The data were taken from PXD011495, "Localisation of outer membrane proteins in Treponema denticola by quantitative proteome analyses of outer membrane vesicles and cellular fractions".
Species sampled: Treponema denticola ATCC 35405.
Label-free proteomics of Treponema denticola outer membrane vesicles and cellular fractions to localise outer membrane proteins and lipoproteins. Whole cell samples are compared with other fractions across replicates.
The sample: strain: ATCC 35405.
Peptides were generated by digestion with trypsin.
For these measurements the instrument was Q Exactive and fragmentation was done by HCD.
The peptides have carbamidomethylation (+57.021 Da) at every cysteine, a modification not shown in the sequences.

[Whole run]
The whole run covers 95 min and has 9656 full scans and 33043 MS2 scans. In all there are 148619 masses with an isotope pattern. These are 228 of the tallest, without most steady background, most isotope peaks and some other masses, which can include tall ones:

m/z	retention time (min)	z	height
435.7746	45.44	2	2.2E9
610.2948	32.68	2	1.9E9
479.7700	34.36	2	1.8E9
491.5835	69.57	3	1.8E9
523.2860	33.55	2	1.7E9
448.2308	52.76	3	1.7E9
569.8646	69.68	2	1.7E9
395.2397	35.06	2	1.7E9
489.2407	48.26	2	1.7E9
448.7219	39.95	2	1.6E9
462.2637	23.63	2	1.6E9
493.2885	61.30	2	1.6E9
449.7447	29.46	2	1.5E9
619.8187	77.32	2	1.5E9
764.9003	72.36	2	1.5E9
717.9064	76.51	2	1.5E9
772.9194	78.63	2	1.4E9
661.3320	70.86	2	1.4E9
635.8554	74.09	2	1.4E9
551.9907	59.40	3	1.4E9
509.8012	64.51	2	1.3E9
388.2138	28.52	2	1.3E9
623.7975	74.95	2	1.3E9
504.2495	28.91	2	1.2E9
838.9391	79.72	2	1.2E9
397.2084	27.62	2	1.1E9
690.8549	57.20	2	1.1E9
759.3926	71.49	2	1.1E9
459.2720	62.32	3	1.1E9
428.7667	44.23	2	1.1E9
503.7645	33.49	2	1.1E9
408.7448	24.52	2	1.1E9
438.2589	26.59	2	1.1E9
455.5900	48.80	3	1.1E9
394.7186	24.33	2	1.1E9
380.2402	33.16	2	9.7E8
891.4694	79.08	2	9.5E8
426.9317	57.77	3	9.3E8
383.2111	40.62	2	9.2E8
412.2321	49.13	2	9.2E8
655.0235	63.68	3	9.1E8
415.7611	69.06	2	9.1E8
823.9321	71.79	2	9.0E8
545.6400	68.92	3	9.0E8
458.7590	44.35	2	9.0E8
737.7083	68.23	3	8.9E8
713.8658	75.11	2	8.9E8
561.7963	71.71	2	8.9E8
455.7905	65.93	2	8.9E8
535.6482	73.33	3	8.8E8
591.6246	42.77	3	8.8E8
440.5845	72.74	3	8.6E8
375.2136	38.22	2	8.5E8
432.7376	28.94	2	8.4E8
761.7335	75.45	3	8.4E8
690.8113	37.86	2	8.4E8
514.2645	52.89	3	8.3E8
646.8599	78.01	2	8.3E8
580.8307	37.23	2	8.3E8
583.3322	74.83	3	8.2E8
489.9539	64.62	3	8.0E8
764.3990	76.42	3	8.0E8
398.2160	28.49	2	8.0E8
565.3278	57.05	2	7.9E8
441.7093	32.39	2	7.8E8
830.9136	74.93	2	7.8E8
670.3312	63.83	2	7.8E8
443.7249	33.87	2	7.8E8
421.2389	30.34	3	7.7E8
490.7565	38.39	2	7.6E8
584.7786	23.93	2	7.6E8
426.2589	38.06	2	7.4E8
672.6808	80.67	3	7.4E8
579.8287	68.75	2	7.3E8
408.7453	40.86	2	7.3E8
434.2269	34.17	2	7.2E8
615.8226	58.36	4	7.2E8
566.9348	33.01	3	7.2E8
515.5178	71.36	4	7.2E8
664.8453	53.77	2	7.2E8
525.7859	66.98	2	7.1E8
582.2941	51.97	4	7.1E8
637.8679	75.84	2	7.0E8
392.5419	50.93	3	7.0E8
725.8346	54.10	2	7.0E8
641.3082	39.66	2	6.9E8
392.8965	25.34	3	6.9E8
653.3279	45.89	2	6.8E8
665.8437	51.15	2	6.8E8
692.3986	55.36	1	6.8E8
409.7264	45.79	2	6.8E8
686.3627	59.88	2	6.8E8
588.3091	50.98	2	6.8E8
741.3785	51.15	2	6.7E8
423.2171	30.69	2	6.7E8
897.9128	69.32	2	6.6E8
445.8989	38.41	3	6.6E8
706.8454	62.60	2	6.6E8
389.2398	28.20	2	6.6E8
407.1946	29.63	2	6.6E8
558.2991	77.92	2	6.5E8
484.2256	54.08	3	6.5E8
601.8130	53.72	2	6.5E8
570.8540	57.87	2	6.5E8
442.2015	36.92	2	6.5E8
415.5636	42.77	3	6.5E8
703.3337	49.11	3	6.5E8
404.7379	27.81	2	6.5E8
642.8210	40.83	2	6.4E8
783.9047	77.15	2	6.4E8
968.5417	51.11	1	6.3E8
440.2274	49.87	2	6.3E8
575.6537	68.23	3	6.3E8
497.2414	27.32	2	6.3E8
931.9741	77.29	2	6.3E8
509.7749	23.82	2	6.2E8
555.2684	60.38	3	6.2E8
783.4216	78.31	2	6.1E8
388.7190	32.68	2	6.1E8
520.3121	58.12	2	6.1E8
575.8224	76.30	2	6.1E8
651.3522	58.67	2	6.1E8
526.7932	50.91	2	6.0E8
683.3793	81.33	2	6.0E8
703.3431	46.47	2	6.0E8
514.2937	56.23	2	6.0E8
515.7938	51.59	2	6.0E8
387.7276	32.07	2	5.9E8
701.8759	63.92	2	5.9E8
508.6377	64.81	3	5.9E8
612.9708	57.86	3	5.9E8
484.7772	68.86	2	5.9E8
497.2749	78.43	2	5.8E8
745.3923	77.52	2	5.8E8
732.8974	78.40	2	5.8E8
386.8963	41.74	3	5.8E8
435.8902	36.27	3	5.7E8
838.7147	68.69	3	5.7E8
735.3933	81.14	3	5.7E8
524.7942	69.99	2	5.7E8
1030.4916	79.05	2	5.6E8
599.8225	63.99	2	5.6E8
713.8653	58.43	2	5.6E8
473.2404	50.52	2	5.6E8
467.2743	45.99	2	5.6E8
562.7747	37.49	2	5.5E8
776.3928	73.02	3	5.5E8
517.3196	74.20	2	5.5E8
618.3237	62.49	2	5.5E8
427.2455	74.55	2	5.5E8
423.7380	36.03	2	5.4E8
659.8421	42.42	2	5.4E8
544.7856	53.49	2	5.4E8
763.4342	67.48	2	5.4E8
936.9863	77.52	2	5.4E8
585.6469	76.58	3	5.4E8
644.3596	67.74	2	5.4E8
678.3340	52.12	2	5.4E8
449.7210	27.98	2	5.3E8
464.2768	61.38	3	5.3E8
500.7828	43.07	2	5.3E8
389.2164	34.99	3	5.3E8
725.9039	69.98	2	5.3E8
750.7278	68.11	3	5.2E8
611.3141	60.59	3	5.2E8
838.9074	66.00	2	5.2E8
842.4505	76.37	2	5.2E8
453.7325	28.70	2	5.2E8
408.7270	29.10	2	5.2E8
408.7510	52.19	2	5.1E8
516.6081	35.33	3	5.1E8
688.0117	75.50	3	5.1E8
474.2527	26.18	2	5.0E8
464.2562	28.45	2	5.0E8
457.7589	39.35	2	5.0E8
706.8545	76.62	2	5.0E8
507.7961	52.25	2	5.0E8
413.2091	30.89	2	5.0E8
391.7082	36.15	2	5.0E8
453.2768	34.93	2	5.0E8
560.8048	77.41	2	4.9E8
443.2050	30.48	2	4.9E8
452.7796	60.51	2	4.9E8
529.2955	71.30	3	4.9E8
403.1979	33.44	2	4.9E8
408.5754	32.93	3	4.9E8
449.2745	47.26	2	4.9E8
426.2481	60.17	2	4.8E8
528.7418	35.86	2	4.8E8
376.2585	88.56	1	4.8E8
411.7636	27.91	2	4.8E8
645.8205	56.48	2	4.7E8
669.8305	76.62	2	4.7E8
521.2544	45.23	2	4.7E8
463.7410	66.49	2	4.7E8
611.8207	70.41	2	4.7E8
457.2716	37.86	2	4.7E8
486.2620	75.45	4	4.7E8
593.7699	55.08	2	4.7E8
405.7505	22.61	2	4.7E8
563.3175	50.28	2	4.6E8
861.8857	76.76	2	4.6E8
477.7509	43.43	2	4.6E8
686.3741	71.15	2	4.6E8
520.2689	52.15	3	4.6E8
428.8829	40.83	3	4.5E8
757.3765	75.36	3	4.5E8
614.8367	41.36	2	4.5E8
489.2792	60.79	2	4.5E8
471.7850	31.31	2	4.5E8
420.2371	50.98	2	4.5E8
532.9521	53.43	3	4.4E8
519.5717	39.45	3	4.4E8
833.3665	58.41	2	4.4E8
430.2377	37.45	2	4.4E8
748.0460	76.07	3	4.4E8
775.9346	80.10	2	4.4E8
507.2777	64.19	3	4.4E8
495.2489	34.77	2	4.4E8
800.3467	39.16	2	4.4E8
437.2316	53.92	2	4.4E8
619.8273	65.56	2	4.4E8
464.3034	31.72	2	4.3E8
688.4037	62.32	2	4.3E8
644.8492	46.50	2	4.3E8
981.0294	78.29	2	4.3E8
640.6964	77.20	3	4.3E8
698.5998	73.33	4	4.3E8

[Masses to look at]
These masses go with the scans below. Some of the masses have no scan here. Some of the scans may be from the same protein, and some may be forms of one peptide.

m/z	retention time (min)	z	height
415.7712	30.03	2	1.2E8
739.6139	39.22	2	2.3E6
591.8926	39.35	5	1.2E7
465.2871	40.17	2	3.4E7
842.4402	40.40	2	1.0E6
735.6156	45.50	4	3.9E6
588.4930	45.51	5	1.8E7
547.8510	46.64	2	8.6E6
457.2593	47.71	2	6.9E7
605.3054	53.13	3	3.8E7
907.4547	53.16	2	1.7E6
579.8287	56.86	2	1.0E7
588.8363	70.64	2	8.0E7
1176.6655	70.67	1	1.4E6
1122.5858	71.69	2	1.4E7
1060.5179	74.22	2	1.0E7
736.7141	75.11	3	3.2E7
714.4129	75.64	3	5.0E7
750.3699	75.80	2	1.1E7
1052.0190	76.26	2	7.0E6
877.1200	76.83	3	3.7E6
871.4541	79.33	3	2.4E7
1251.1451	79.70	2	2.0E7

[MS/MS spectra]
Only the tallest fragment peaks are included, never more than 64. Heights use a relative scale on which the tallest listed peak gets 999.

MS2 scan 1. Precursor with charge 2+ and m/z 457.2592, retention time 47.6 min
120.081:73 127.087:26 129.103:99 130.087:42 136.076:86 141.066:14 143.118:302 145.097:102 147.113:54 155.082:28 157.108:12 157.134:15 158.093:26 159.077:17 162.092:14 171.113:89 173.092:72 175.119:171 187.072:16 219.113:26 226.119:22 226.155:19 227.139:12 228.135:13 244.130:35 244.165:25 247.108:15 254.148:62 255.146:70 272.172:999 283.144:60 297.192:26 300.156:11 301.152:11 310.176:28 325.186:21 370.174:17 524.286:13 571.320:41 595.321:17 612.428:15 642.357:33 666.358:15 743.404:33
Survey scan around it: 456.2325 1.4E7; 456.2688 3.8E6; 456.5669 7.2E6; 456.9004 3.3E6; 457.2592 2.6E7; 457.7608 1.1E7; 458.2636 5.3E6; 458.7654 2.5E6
Ranking:
- GITAALDPR: 99%
Fragment ions:
- y2, 272.172
- a2, 143.118
- y1, 175.119
- internal-TA-CO, 145.097
- b2, 171.113
- internal-TA, 173.092
- y2-NH3, 255.146
- b3-H2O, 254.148
- y5, 571.320
- internal-TAA, 244.130
- y7, 743.404
- internal-TA-H2O, 155.082
- y1-NH3, 158.093
- a3, 244.165
- internal-TAA-H2O, 226.119
- b4-H2O, 325.186
- y3-NH3, 370.174
- y1-H2O, 157.108
- internal-ALD, 300.156

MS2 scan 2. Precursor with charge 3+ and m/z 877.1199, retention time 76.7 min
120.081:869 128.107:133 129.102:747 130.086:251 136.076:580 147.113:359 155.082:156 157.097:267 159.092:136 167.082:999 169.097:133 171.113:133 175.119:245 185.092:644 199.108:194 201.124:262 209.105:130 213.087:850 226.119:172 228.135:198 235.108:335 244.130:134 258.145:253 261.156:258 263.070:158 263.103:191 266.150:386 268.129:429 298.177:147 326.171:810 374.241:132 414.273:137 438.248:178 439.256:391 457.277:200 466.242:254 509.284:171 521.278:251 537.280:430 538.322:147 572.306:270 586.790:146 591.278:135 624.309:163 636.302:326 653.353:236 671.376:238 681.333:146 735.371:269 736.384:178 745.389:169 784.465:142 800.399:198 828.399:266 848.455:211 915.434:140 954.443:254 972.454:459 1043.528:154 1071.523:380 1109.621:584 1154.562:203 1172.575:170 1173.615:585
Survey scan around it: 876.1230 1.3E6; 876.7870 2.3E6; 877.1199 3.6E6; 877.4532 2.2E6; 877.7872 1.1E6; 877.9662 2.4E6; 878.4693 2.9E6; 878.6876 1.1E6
Ranking:
- LNTHASGFSGVTPSVPDILVDM[Oxidation]LNK selected as M+1: 99%
Fragment ions:
- immonium F, 120.081
- internal-PDI, 326.171
- y1-H2O, 129.102
- y10, 1173.615
- y10-CH4SO, 1109.621
- b10, 972.454
- b5, 537.280
- internal-PDIL, 439.256
- b11, 1071.523
- y1, 147.113
- y5, 636.302
- y5-CH4SO, 572.306
- y6, 735.371
- b8, 828.399
- y2, 261.156
- b4, 466.242
- b10-H2O, 954.443
- internal-GVT, 258.145
- y1-NH3, 130.086
- y4, 521.278
- y6-CH4SO, 671.376
- internal-PDILVD, 653.353
- y7, 848.455
- b12-H2O, 1154.562
- y4-CH4SO, 457.277
- b2, 228.135
- a4, 438.248
- a5, 509.284
- b12, 1172.575
- b6, 624.309
- a11, 1043.528
- internal-VTP, 298.177
- internal-PDILV, 538.322
- b12++, 586.790
- b7, 681.333
- b9, 915.434
- y2-NH3, 244.130
- y3, 374.241

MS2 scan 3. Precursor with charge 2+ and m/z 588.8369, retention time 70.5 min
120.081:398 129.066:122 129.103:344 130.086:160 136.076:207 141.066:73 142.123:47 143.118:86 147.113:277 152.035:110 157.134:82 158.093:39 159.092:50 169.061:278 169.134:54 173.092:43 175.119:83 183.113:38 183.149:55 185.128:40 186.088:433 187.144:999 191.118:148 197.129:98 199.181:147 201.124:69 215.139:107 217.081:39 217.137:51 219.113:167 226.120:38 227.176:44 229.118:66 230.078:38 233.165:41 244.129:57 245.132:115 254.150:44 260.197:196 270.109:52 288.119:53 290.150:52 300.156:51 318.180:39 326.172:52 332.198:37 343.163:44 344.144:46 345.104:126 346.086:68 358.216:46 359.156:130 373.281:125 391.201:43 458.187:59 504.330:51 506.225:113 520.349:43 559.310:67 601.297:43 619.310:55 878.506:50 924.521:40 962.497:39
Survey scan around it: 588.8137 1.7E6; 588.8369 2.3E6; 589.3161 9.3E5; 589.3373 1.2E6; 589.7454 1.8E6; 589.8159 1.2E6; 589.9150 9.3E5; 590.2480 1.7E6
Ranking:
- GQIDTAAFILK: 99%
Fragment ions:
- b2, 186.088
- immonium F, 120.081
- y1-H2O, 129.103
- b2-NH3, 169.061
- y1, 147.113
- y2, 260.197
- y1-NH3, 130.086
- internal-DTAA, 359.156
- y3, 373.281
- internal-TAA, 244.129
- internal-DTA, 288.119
- internal-DTA-H2O, 270.109
- internal-AAF, 290.150
- y8, 878.506
- y4, 520.349
- internal-TAAF, 391.201
- a2, 158.093
- internal-TAA-H2O, 226.120
- internal-AFI, 332.198

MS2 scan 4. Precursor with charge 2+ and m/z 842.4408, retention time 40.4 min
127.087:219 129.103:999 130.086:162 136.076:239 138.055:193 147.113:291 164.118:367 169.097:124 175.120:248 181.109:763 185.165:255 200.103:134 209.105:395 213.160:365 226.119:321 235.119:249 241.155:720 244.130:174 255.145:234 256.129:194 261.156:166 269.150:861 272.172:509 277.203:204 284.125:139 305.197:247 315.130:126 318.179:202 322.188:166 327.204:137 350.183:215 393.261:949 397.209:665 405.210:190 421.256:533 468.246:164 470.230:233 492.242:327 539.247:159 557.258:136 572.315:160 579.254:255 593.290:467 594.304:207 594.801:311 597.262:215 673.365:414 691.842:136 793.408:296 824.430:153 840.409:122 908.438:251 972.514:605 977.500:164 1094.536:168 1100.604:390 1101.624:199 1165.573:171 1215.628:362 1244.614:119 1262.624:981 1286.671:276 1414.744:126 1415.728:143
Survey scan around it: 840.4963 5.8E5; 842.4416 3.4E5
Ranking:
- VLAHPASVDSITSSGNK selected as M+1: 99%
Fragment ions:
- y1-H2O, 129.103
- y13, 1262.624
- a4, 393.261
- y8++, 397.209
- b4, 421.256
- y6, 593.290
- b2, 213.160
- y5, 492.242
- y8, 793.408
- y1, 147.113
- a2, 185.165
- y9, 908.438
- y3, 318.179
- internal-PAS, 256.129
- y4, 405.210
- y2-NH3, 244.130
- y12, 1165.573
- y11, 1094.536
- internal-LAH, 322.188
- y2, 261.156
- b10, 977.500
- y1-NH3, 130.086
- internal-PASVDS, 557.258
- y13-H2O, 1244.614

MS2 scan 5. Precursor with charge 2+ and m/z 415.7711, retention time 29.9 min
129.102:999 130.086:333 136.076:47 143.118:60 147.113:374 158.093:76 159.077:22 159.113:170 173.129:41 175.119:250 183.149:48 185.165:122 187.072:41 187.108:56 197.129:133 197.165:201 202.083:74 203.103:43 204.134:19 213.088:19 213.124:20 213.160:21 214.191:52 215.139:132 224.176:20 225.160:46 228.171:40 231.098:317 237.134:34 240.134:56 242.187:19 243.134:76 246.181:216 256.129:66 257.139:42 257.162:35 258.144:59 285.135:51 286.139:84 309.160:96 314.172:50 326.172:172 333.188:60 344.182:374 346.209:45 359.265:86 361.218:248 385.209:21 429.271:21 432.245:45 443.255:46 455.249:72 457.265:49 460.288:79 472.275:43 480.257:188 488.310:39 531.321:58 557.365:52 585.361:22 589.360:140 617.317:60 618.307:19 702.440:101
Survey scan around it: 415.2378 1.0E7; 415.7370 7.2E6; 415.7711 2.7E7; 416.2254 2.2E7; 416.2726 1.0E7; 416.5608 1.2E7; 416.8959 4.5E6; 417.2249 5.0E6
Ranking:
- KITEIVK: 99%
Fragment ions:
- y1-H2O, 129.102
- internal-ITE, 344.182
- y1, 147.113
- y1-NH3, 130.086
- y2, 246.181
- internal-ITE-H2O, 326.172
- y5, 589.360
- y6, 702.440
- y3, 359.265
- b4-NH3, 455.249
- a2, 214.191
- a5, 557.365
- internal-ITEI, 457.265
- b2-NH3, 225.160
- b4, 472.275
- y2-H2O, 228.171
- y4, 488.310
- b5, 585.361
- b2-H2O, 224.176
- b2, 242.187

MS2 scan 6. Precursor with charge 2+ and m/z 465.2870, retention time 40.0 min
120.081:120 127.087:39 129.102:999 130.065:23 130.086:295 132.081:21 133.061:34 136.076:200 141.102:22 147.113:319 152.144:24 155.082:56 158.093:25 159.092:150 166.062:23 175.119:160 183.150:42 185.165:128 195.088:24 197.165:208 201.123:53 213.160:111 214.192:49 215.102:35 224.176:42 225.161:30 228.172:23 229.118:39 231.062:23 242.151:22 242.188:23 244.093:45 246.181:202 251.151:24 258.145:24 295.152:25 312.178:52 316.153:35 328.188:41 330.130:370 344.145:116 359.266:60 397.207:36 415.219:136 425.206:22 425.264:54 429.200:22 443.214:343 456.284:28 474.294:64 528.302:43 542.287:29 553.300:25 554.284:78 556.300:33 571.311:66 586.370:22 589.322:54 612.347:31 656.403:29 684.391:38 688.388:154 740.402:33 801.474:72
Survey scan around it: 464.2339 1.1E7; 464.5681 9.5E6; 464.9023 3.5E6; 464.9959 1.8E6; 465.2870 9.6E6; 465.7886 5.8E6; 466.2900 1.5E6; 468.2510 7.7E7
Ranking:
- KIVDDIVK: 99%
Fragment ions:
- y1-H2O, 129.102
- internal-VDD, 330.130
- internal-IVDD, 443.214
- y1, 147.113
- y1-NH3, 130.086
- y2, 246.181
- y6, 688.388
- internal-DDI, 344.145
- b5-NH3, 554.284
- y7, 801.474
- b5, 571.311
- y4, 474.294
- y3, 359.266
- y5, 589.322
- a2, 214.192
- b2-H2O, 224.176
- internal-IVD, 328.188
- b6, 684.391
- b2-NH3, 225.161
- a6, 656.403
- b4, 456.284
- b5-H2O, 553.300
- y2-H2O, 228.172
- b2, 242.188

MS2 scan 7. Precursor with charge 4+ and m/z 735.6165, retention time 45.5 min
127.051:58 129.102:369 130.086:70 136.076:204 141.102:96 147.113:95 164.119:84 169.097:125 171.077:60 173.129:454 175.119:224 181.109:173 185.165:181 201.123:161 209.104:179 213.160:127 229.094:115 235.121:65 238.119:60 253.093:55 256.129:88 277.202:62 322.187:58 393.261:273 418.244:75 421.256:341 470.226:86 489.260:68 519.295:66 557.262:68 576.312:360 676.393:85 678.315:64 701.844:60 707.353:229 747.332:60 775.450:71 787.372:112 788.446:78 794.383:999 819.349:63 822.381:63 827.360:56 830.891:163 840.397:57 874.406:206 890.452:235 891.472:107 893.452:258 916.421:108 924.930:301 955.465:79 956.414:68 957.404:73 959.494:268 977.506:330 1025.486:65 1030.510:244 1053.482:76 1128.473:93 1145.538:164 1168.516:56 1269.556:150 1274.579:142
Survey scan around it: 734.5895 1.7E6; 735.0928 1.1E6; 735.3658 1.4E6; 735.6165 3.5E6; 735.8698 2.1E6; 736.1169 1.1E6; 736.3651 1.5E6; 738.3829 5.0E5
Ranking:
- VLAHPASVDSITSSGNKEDHVSMGTTAAR selected as M+1: 99%
Fragment ions:
- y8, 794.383
- internal-SI-CO, 173.129
- y6, 576.312
- b4, 421.256
- b10, 977.506
- y18++, 924.930
- a4, 393.261
- b10-H2O, 959.494
- y9, 893.452
- y10, 1030.510
- y7, 707.353
- y1, 175.119
- y17++, 874.406
- a2, 185.165
- internal-AH, 209.104
- internal-AH-CO, 181.109
- y11, 1145.538
- y16++, 830.891
- internal-SI, 201.123
- y12, 1274.579
- b2, 213.160
- internal-PA, 169.097
- y15++, 787.372
- y18-NH3++, 916.421
- internal-PA-CO, 141.102
- internal-PAS, 256.129
- internal-PASVD, 470.226
- y4, 418.244
- b8, 775.450
- b10++, 489.260
- internal-HP, 235.121
- y16-NH3++, 822.381
- y13++, 701.844
- internal-PAS-H2O, 238.119
- internal-LAH, 322.187
- internal-DH, 253.093

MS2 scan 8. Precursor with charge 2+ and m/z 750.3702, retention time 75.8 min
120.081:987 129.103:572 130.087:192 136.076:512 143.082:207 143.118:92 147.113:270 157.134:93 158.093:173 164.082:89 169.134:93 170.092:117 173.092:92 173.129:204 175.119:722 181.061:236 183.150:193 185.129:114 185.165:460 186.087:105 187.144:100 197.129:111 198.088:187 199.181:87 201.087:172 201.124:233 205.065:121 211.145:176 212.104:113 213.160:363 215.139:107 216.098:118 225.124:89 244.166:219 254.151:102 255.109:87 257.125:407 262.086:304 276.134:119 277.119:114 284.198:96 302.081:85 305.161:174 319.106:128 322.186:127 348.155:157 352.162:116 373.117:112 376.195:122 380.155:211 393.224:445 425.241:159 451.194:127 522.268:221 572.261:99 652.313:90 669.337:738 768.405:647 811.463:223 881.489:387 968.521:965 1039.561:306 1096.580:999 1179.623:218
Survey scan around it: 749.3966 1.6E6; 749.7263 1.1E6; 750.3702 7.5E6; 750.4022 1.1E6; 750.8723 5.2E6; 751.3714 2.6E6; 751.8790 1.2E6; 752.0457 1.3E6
Ranking:
- AANM[Oxidation]GASLVFEAFR: 99%
Fragment ions:
- y10, 1096.580
- immonium F, 120.081
- y8, 968.521
- y5, 669.337
- y1, 175.119
- y6, 768.405
- internal-LV-CO, 185.165
- y3, 393.224
- b3, 257.125
- y7, 881.489
- internal-LV, 213.160
- y9, 1039.561
- internal-NM[Oxidation], 262.086
- internal-SL, 201.124
- y4, 522.268
- y11-CH4SO, 1179.623
- b2, 143.082
- internal-SL-CO, 173.129
- internal-GAS-H2O, 198.088
- y2-NH3, 305.161
- y1-NH3, 158.093
- internal-EA, 201.087
- internal-FEA, 348.155
- internal-NM[Oxidation]G, 319.106
- y2, 322.186
- y3-NH3, 376.195
- internal-M[Oxidation]G, 205.065
- internal-GAS, 216.098
- internal-FE, 277.119
- internal-AN, 186.087
- internal-EA-CO, 173.092
- y5-NH3, 652.313

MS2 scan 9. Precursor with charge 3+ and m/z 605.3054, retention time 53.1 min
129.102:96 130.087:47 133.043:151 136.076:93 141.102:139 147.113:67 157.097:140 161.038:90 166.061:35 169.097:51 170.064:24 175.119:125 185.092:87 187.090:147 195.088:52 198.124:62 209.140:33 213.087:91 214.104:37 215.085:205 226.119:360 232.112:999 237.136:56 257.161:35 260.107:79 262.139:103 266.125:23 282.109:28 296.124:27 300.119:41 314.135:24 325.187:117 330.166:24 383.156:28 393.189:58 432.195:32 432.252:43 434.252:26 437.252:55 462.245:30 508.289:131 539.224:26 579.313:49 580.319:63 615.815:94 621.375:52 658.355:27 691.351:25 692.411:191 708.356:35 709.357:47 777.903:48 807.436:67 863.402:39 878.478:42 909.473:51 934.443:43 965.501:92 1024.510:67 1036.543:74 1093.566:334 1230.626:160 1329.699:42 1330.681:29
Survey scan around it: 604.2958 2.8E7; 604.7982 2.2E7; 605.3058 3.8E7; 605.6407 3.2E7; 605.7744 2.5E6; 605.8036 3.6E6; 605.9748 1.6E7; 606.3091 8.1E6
Ranking:
- CVPQVHGASADAIAYVR: 99%
Fragment ions:
- a2, 232.112
- internal-PQ, 226.119
- y11, 1093.566
- y6, 692.411
- y12, 1230.626
- a1, 133.043
- y4, 508.289
- y1, 175.119
- internal-VPQ, 325.187
- y12++, 615.815
- immonium Y, 136.076
- y9, 965.501
- b2, 260.107
- y10, 1036.543
- y7, 807.436
- internal-PQ-CO, 198.124
- internal-VH, 237.136
- y3, 437.252
- internal-HG, 195.088
- y5, 621.375
- y15++, 777.903
- y13, 1329.699
- y8, 878.478
- y2-NH3, 257.161
- internal-VH-CO, 209.140
- internal-PQVH, 462.245
- internal-HGA, 266.125

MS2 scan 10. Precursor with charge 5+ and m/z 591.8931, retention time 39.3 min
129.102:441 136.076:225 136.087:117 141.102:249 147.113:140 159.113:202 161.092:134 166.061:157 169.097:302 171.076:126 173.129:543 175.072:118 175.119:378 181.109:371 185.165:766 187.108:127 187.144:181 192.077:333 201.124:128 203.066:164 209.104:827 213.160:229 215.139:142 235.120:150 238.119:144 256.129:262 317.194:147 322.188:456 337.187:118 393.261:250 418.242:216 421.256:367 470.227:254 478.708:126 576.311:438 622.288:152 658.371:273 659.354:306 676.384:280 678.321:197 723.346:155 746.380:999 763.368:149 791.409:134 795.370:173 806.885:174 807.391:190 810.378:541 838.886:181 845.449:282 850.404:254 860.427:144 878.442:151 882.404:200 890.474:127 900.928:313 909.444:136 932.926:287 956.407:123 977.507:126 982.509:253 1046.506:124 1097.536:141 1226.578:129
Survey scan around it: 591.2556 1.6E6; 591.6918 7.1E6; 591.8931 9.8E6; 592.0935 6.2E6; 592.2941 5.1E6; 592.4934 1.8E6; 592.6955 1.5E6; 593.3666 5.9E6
Ranking:
- VLAHPASVDSITSSGNKEDHVSM[Oxidation]GTTAAR selected as M+1: 99%
Fragment ions:
- y8-CH4SO, 746.380
- a2, 185.165
- y8, 810.378
- internal-LAH, 322.188
- y6, 576.311
- y1, 175.119
- b4, 421.256
- y18-CH4SO++, 900.928
- y18++, 932.926
- y9-CH4SO, 845.449
- b7, 676.384
- b7-H2O, 658.371
- internal-PAS, 256.129
- y17-CH4SO++, 850.404
- internal-PASVD, 470.227
- y10-CH4SO, 982.509
- a4, 393.261
- b2, 213.160
- y4, 418.242
- y17++, 882.404
- y16-CH4SO++ M+1, 807.391
- y16++, 838.886
- y16-CH4SO++, 806.885
- y15++, 795.370
- y7, 723.346
- y18+++, 622.288
- y15-CH4SO++, 763.368
- y3, 317.194
- internal-PAS-H2O, 238.119
- y11-CH4SO, 1097.536
- y9, 909.444
- y12-CH4SO, 1226.578
- b9, 890.474
- b10, 977.507
- y10, 1046.506

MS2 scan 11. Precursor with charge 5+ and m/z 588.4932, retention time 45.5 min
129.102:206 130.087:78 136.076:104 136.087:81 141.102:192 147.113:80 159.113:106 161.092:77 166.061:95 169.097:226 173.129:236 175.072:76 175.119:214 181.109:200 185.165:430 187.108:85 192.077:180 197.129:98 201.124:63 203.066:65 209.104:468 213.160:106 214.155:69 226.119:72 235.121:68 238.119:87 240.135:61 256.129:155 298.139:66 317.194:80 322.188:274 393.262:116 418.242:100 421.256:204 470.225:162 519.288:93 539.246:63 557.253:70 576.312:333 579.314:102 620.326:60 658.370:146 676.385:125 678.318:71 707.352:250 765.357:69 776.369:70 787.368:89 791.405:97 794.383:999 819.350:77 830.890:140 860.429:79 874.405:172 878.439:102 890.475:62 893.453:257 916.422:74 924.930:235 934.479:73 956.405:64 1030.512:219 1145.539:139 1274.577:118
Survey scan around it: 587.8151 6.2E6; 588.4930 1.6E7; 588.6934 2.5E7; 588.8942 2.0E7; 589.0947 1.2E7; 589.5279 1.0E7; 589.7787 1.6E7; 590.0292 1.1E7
Ranking:
- VLAHPASVDSITSSGNKEDHVSMGTTAAR: 99%
Fragment ions:
- y8, 794.383
- internal-AH, 209.104
- a2, 185.165
- y6, 576.312
- internal-LAH, 322.188
- y9, 893.453
- y7, 707.352
- internal-SI-CO, 173.129
- y18++, 924.930
- internal-PA, 169.097
- y10, 1030.512
- y1, 175.119
- b4, 421.256
- internal-AH-CO, 181.109
- internal-PA-CO, 141.102
- y17++, 874.405
- internal-PASVD, 470.225
- internal-PAS, 256.129
- b7-H2O, 658.370
- y16++, 830.890
- y11, 1145.539
- b7, 676.385
- y12, 1274.577
- a4, 393.262
- b2, 213.160
- internal-SV-CO, 159.113
- y4, 418.242
- y5, 519.288
- y15++, 787.368
- internal-PAS-H2O, 238.119
- internal-SV, 187.108
- y3, 317.194
- internal-SS, 175.072
- y18-NH3++, 916.422
- internal-PASVDS, 557.253
- y8-H2O, 776.369
- internal-HP, 235.121
- internal-DS, 203.066
- internal-SI, 201.124
- b9, 890.475

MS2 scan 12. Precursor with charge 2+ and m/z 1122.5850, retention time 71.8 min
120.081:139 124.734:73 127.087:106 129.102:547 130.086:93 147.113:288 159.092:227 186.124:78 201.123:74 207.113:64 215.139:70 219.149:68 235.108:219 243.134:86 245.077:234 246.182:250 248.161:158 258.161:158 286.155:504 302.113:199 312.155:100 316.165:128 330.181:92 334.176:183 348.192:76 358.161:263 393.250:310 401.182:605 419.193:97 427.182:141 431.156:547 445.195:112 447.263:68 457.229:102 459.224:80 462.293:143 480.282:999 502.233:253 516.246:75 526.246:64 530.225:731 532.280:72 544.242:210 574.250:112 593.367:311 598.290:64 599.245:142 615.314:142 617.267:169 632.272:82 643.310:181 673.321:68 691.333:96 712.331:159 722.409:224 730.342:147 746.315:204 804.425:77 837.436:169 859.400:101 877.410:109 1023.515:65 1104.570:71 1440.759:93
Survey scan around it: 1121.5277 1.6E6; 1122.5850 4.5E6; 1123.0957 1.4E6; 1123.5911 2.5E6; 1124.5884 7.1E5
Ranking:
- SGKPTYGISTGFGELSTVTITK: 60%
- something else: 40%
Fragment ions:
- y1-H2O, 129.102
- y1, 147.113
- y2, 248.161
- y4, 462.293
- immonium F, 120.081
- y14, 1440.759
- y1-NH3, 130.086
- b8, 804.425

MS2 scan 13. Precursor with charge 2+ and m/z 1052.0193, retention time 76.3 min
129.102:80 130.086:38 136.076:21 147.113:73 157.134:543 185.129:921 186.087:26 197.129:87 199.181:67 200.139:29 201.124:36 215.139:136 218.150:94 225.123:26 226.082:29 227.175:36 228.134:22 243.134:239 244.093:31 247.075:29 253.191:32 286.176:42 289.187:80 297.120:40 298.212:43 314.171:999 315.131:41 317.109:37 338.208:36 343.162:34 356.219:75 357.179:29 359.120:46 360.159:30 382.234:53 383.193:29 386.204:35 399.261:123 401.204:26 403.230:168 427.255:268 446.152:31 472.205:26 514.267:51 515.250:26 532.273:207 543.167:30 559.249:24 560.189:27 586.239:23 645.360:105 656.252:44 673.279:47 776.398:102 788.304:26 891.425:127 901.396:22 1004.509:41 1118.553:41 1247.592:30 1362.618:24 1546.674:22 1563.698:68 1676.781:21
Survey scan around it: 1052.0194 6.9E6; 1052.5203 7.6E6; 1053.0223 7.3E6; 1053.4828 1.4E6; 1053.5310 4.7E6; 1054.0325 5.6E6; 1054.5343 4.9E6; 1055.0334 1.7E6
Ranking:
- ALEIISNDENIDMIENAAK: 99%
Fragment ions:
- b3, 314.171
- b2, 185.129
- a2, 157.134
- b4, 427.255
- internal-LE, 243.134
- y5, 532.273
- y4, 403.230
- internal-LE-CO, 215.139
- y8, 891.425
- a4, 399.261
- y6, 645.360
- y7, 776.398
- y2, 218.150
- y3, 289.187
- y1-H2O, 129.102
- internal-LEI, 356.219
- y1, 147.113
- y14, 1563.698
- internal-II-CO, 199.181
- y5-H2O, 514.267
- internal-NDE, 359.120
- a3, 286.176
- internal-ENA, 315.131
- y10, 1118.553
- y9, 1004.509
- internal-ENA-H2O, 297.120
- y1-NH3, 130.086
- internal-SND, 317.109
- internal-LEI-H2O, 338.208
- internal-II, 227.175
- y2-NH3, 201.124
- y4-NH3, 386.204
- internal-NID, 343.162
- internal-EN, 244.093
- internal-SNDE, 446.152
- internal-IDM, 360.159
- y11, 1247.592
- internal-DM, 247.075
- y2-H2O, 200.139
- internal-ENI, 357.179
- internal-EN-H2O, 226.082
- y5-NH3, 515.250
- internal-NA, 186.087
- internal-LE-H2O, 225.123
- internal-DENI, 472.205
- y12, 1362.618
- y14-NH3, 1546.674
- internal-NI, 228.134
- y15, 1676.781

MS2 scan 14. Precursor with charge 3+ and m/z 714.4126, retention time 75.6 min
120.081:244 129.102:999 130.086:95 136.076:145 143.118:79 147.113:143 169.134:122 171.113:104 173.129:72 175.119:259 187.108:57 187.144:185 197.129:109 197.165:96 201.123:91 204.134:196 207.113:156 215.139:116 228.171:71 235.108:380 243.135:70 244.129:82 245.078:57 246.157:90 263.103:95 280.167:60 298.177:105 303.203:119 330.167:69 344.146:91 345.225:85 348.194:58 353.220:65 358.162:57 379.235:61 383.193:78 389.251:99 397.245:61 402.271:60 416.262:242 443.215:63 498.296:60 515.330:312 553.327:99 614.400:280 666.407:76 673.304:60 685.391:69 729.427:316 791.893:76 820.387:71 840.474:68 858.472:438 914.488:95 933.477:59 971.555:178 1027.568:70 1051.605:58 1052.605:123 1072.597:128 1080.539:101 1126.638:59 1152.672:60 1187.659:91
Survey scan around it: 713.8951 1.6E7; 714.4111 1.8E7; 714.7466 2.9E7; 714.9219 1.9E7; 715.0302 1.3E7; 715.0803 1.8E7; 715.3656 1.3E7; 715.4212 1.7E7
Ranking:
- VKPVTVTGSSLTIEDVVAVAR: 98%
Fragment ions:
- y8, 858.472
- y7, 729.427
- y5, 515.330
- y6, 614.400
- y1, 175.119
- y4, 416.262
- b4-NH3++, 204.134
- y9, 971.555
- y10, 1072.597
- b11-NH3, 1052.605
- internal-PVT, 298.177
- internal-EDV, 344.146
- y2, 246.157
- y3, 345.225
- b2, 228.171
- internal-EDVV, 443.215
- internal-PVTV, 397.245
- b12-H2O, 1152.672
- internal-PVTVT, 498.296
- internal-PVT-H2O, 280.167
- internal-IED, 358.162

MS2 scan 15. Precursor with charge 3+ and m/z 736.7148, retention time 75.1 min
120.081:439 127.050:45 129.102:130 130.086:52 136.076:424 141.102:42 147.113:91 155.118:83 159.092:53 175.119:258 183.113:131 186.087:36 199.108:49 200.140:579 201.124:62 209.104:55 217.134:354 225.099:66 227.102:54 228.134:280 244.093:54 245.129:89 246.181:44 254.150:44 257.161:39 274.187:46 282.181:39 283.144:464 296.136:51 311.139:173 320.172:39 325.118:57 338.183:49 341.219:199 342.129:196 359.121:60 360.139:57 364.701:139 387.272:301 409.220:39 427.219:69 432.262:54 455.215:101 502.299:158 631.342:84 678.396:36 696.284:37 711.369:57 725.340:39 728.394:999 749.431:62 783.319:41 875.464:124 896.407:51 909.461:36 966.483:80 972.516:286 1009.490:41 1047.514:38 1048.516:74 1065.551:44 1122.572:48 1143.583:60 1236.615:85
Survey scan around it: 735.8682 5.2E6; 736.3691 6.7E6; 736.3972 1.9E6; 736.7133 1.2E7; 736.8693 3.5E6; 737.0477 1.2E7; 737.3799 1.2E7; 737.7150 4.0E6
Ranking:
- NLILSHACGVGNPFPEDIVR: 99%
Fragment ions:
- y6, 728.394
- a2, 200.140
- immonium F, 120.081
- internal-PF-CO, 217.134
- y3, 387.272
- y8, 972.516
- b2, 228.134
- y1, 175.119
- b3, 341.219
- internal-PED, 342.129
- y4, 502.299
- y6++, 364.701
- internal-LS-H2O, 183.113
- y7, 875.464
- internal-PEDI, 455.215
- internal-PF, 245.129
- b12, 1236.615
- y5, 631.342
- b9, 966.483
- b10-NH3, 1048.516
- internal-SH, 225.099
- b7, 749.431
- internal-LS, 201.124
- y10, 1143.583
- y6-NH3, 711.369
- internal-HA, 209.104
- internal-PE, 227.102
- internal-SHA, 296.136
- internal-LSH, 338.183
- internal-PE-CO, 199.108
- b11, 1122.572
- y2, 274.187
- b10, 1065.551
- internal-LSHA, 409.220
- y2-NH3, 257.161
- internal-LSH-H2O, 320.172
- b8, 909.461
- b6, 678.396

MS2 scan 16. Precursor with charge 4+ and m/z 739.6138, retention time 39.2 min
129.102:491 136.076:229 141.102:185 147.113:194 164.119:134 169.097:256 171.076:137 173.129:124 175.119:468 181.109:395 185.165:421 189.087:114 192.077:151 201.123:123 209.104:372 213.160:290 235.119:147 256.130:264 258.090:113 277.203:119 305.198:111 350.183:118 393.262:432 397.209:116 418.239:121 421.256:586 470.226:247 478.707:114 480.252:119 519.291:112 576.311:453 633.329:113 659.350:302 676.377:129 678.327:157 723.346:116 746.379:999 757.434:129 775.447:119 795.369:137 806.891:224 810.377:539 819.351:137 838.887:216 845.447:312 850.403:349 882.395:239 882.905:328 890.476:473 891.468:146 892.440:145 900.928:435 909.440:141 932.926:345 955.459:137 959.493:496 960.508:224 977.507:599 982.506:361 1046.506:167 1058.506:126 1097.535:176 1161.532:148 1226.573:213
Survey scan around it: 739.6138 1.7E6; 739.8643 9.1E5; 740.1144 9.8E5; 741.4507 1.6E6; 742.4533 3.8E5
Ranking:
- VLAHPASVDSITSSGNKEDHVSM[Oxidation]GTTAAR selected as M+1: 99%
Fragment ions:
- y8-CH4SO, 746.379
- b10, 977.507
- b4, 421.256
- y8, 810.377
- b10-H2O, 959.493
- b9, 890.476
- y1, 175.119
- y6, 576.311
- y18-CH4SO++, 900.928
- a4, 393.262
- a2, 185.165
- internal-AH-CO, 181.109
- internal-AH, 209.104
- y10-CH4SO, 982.506
- y17-CH4SO++, 850.403
- y18++, 932.926
- y9-CH4SO, 845.447
- y7-CH4SO, 659.350
- b2, 213.160
- internal-PAS, 256.130
- internal-PA, 169.097
- internal-PASVD, 470.226
- y17++, 882.395
- y16-CH4SO++, 806.891
- y16++, 838.887
- y12-CH4SO, 1226.573
- internal-PA-CO, 141.102
- y11-CH4SO, 1097.535
- y10, 1046.506
- y11, 1161.532
- internal-HP, 235.119
- y9, 909.440
- y15++, 795.369
- internal-TS-H2O, 171.076
- b7, 676.377
- b8-H2O, 757.434
- internal-SI-CO, 173.129
- internal-SI, 201.123
- y4, 418.239
- b10-H2O++, 480.252
- b8, 775.447
- y7, 723.346
- internal-TS, 189.087
- y5, 519.291

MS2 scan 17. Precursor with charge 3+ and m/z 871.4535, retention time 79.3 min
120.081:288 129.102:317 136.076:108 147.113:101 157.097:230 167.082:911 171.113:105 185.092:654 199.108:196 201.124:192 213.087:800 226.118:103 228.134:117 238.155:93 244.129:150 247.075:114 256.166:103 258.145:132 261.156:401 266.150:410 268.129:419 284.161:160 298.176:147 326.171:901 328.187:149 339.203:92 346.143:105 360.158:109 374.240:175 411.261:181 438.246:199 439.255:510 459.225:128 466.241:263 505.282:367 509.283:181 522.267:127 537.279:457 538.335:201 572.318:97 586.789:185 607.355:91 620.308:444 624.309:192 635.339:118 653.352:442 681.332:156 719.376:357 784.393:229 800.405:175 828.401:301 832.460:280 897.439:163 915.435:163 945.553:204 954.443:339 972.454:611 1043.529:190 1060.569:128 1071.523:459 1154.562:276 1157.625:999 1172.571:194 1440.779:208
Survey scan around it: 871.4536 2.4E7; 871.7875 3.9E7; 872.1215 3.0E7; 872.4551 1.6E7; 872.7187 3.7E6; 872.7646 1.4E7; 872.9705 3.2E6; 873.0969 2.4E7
Ranking:
- LNTHASGFSGVTPSVPDILVDMLNK: 99%
Fragment ions:
- y10, 1157.625
- internal-PS-H2O, 167.082
- internal-PDI, 326.171
- internal-PD, 213.087
- internal-PS, 185.092
- b10, 972.454
- internal-PDIL, 439.255
- b11, 1071.523
- b5, 537.279
- y5, 620.308
- internal-PDILVD, 653.352
- internal-PSV-H2O, 266.150
- y2, 261.156
- y4, 505.282
- y6, 719.376
- b10-H2O, 954.443
- y1-H2O, 129.102
- b8, 828.401
- immonium F, 120.081
- y7, 832.460
- b12-H2O, 1154.562
- b4, 466.241
- internal-GV, 157.097
- y13, 1440.779
- y8, 945.553
- a4, 438.246
- internal-TP, 199.108
- b12, 1172.571
- b6, 624.309
- internal-VT, 201.124
- a11, 1043.529
- b12++, 586.789
- a5, 509.283
- a8, 800.405
- y3, 374.240
- b9, 915.435
- internal-PSV, 284.161
- b7, 681.332
- y2-NH3, 244.129
- internal-LVD, 328.187
- internal-VTP, 298.176
- internal-GVT, 258.145
- internal-LVDM, 459.225
- y9, 1060.569
- b2, 228.134
- internal-DM, 247.075
- internal-DML, 360.158
- internal-TP-CO, 171.113
- internal-VDM, 346.143
- y1, 147.113

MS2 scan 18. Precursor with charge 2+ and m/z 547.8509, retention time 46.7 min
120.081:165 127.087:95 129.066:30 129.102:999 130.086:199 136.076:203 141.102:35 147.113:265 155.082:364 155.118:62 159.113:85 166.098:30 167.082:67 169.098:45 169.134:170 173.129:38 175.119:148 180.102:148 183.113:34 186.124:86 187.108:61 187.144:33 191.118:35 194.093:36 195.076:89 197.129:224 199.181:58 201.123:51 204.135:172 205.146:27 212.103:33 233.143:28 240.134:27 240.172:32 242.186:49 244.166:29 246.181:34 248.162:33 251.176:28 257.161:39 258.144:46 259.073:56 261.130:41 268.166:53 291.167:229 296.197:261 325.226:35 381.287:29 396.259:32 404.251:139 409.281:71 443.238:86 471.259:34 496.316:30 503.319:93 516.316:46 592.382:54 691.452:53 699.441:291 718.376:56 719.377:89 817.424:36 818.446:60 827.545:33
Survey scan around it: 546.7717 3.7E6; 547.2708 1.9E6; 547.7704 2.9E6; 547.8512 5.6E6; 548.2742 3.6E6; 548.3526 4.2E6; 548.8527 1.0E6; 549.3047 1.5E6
Ranking:
- [Delta:H(2)C(2)]-AGLKPVVLSGK: 85%
- something else: 15%
Fragment ions:
- y1-H2O, 129.102
- b2, 155.082
- y7, 699.441
- y1, 147.113
- internal-PVV, 296.197
- y3, 291.167
- y1-NH3, 130.086
- y2, 204.135
- y4, 404.251
- a2, 127.087
- y5, 503.319
- y2-H2O, 186.124
- internal-PVVL, 409.281
- y2-NH3, 187.108
- b6, 592.382
- b7, 691.452
- b3, 268.166
- internal-LSG, 258.144
- internal-KPV, 325.226
- b4, 396.259
- a3, 240.172
- internal-PVVLS, 496.316
- internal-LSG-H2O, 240.134

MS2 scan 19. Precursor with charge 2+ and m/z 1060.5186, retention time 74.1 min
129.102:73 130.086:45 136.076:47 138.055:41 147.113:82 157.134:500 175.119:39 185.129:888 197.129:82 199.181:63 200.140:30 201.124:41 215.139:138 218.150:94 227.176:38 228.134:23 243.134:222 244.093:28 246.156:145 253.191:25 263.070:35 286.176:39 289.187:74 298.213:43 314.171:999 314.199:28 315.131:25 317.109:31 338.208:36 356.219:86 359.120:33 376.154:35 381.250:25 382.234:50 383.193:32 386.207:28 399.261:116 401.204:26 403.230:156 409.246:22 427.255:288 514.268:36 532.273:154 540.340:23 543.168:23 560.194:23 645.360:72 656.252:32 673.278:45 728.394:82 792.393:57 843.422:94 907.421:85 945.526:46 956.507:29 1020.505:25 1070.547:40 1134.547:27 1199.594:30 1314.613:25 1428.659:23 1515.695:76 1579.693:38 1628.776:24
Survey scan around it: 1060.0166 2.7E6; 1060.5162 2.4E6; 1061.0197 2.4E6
Ranking:
- ALEIISNDENIDM[Oxidation]IENAAK selected as M+1: 99%
Fragment ions:
- b3, 314.171
- b2, 185.129
- a2, 157.134
- b4, 427.255
- internal-LE, 243.134
- y4, 403.230
- y5, 532.273
- internal-LE-CO, 215.139
- a4, 399.261
- y8-CH4SO, 843.422
- y2, 218.150
- internal-LEI, 356.219
- y8, 907.421
- y1, 147.113
- y7-CH4SO, 728.394
- y14-CH4SO, 1515.695
- y3, 289.187
- y1-H2O, 129.102
- y6, 645.360
- internal-II-CO, 199.181
- y7, 792.393
- y1-NH3, 130.086
- y2-NH3, 201.124
- y10-CH4SO, 1070.547
- a3, 286.176
- y14, 1579.693
- internal-II, 227.176
- internal-LEI-H2O, 338.208
- y5-H2O, 514.268
- internal-IDM[Oxidation], 376.154
- internal-DM[Oxidation], 263.070
- internal-NDE, 359.120
- internal-SND, 317.109
- y2-H2O, 200.140
- y11-CH4SO, 1199.594
- y9-CH4SO, 956.507
- internal-EN, 244.093
- y4-NH3, 386.207
- y10, 1134.547
- y12-CH4SO, 1314.613
- y9, 1020.505
- internal-ENA, 315.131
- y15-CH4SO, 1628.776
- y13-CH4SO, 1428.659
- b5, 540.340
- internal-NI, 228.134
- b4-H2O, 409.246

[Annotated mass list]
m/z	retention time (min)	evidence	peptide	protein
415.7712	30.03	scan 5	KITEIVK	hutH
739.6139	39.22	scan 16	VLAHPASVDSITSSGNKEDHVSM[Oxidation]GTTAAR selected as M+1	hutH
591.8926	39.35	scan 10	VLAHPASVDSITSSGNKEDHVSM[Oxidation]GTTAAR selected as M+1	hutH
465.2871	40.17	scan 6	KIVDDIVK	hutH
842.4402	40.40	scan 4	VLAHPASVDSITSSGNK selected as M+1	hutH
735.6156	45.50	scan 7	VLAHPASVDSITSSGNKEDHVSMGTTAAR selected as M+1	hutH
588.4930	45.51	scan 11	VLAHPASVDSITSSGNKEDHVSMGTTAAR	hutH
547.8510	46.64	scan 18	[Delta:H(2)C(2)]-AGLKPVVLSGK	hutH
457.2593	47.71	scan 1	GITAALDPR	hutH
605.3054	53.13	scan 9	CVPQVHGASADAIAYVR	hutH
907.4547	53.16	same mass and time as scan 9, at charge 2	CVPQVHGASADAIAYVR	hutH
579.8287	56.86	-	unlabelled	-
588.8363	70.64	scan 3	GQIDTAAFILK	hutH
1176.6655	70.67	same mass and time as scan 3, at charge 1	GQIDTAAFILK	hutH
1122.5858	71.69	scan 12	SGKPTYGISTGFGELSTVTITK (uncertain)	hutH, if the peptide is right
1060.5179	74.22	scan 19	ALEIISNDENIDM[Oxidation]IENAAK selected as M+1	hutH
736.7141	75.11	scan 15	NLILSHACGVGNPFPEDIVR	hutH
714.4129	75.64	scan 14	VKPVTVTGSSLTIEDVVAVAR	hutH
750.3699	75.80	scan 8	AANM[Oxidation]GASLVFEAFR	hutH
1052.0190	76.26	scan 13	ALEIISNDENIDMIENAAK	hutH
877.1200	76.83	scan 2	LNTHASGFSGVTPSVPDILVDM[Oxidation]LNK selected as M+1	hutH
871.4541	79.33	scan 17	LNTHASGFSGVTPSVPDILVDMLNK	hutH
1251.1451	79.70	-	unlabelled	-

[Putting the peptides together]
- Scans 1, 2, 3, 4, 5, 6, 7, 8, 9, 10, 11, 13, 14, 15, 16, 17, 18 and 19: 13 peptides of Histidine ammonia-lyase (hutH, Q73Q56). These scans cover residues 3-23, 43-50, 81-100, 107-131, 181-191, 220-242, 251-261, 284-300, 398-433 and 489-507 of its 507 residues. Scan 12 may belong here too.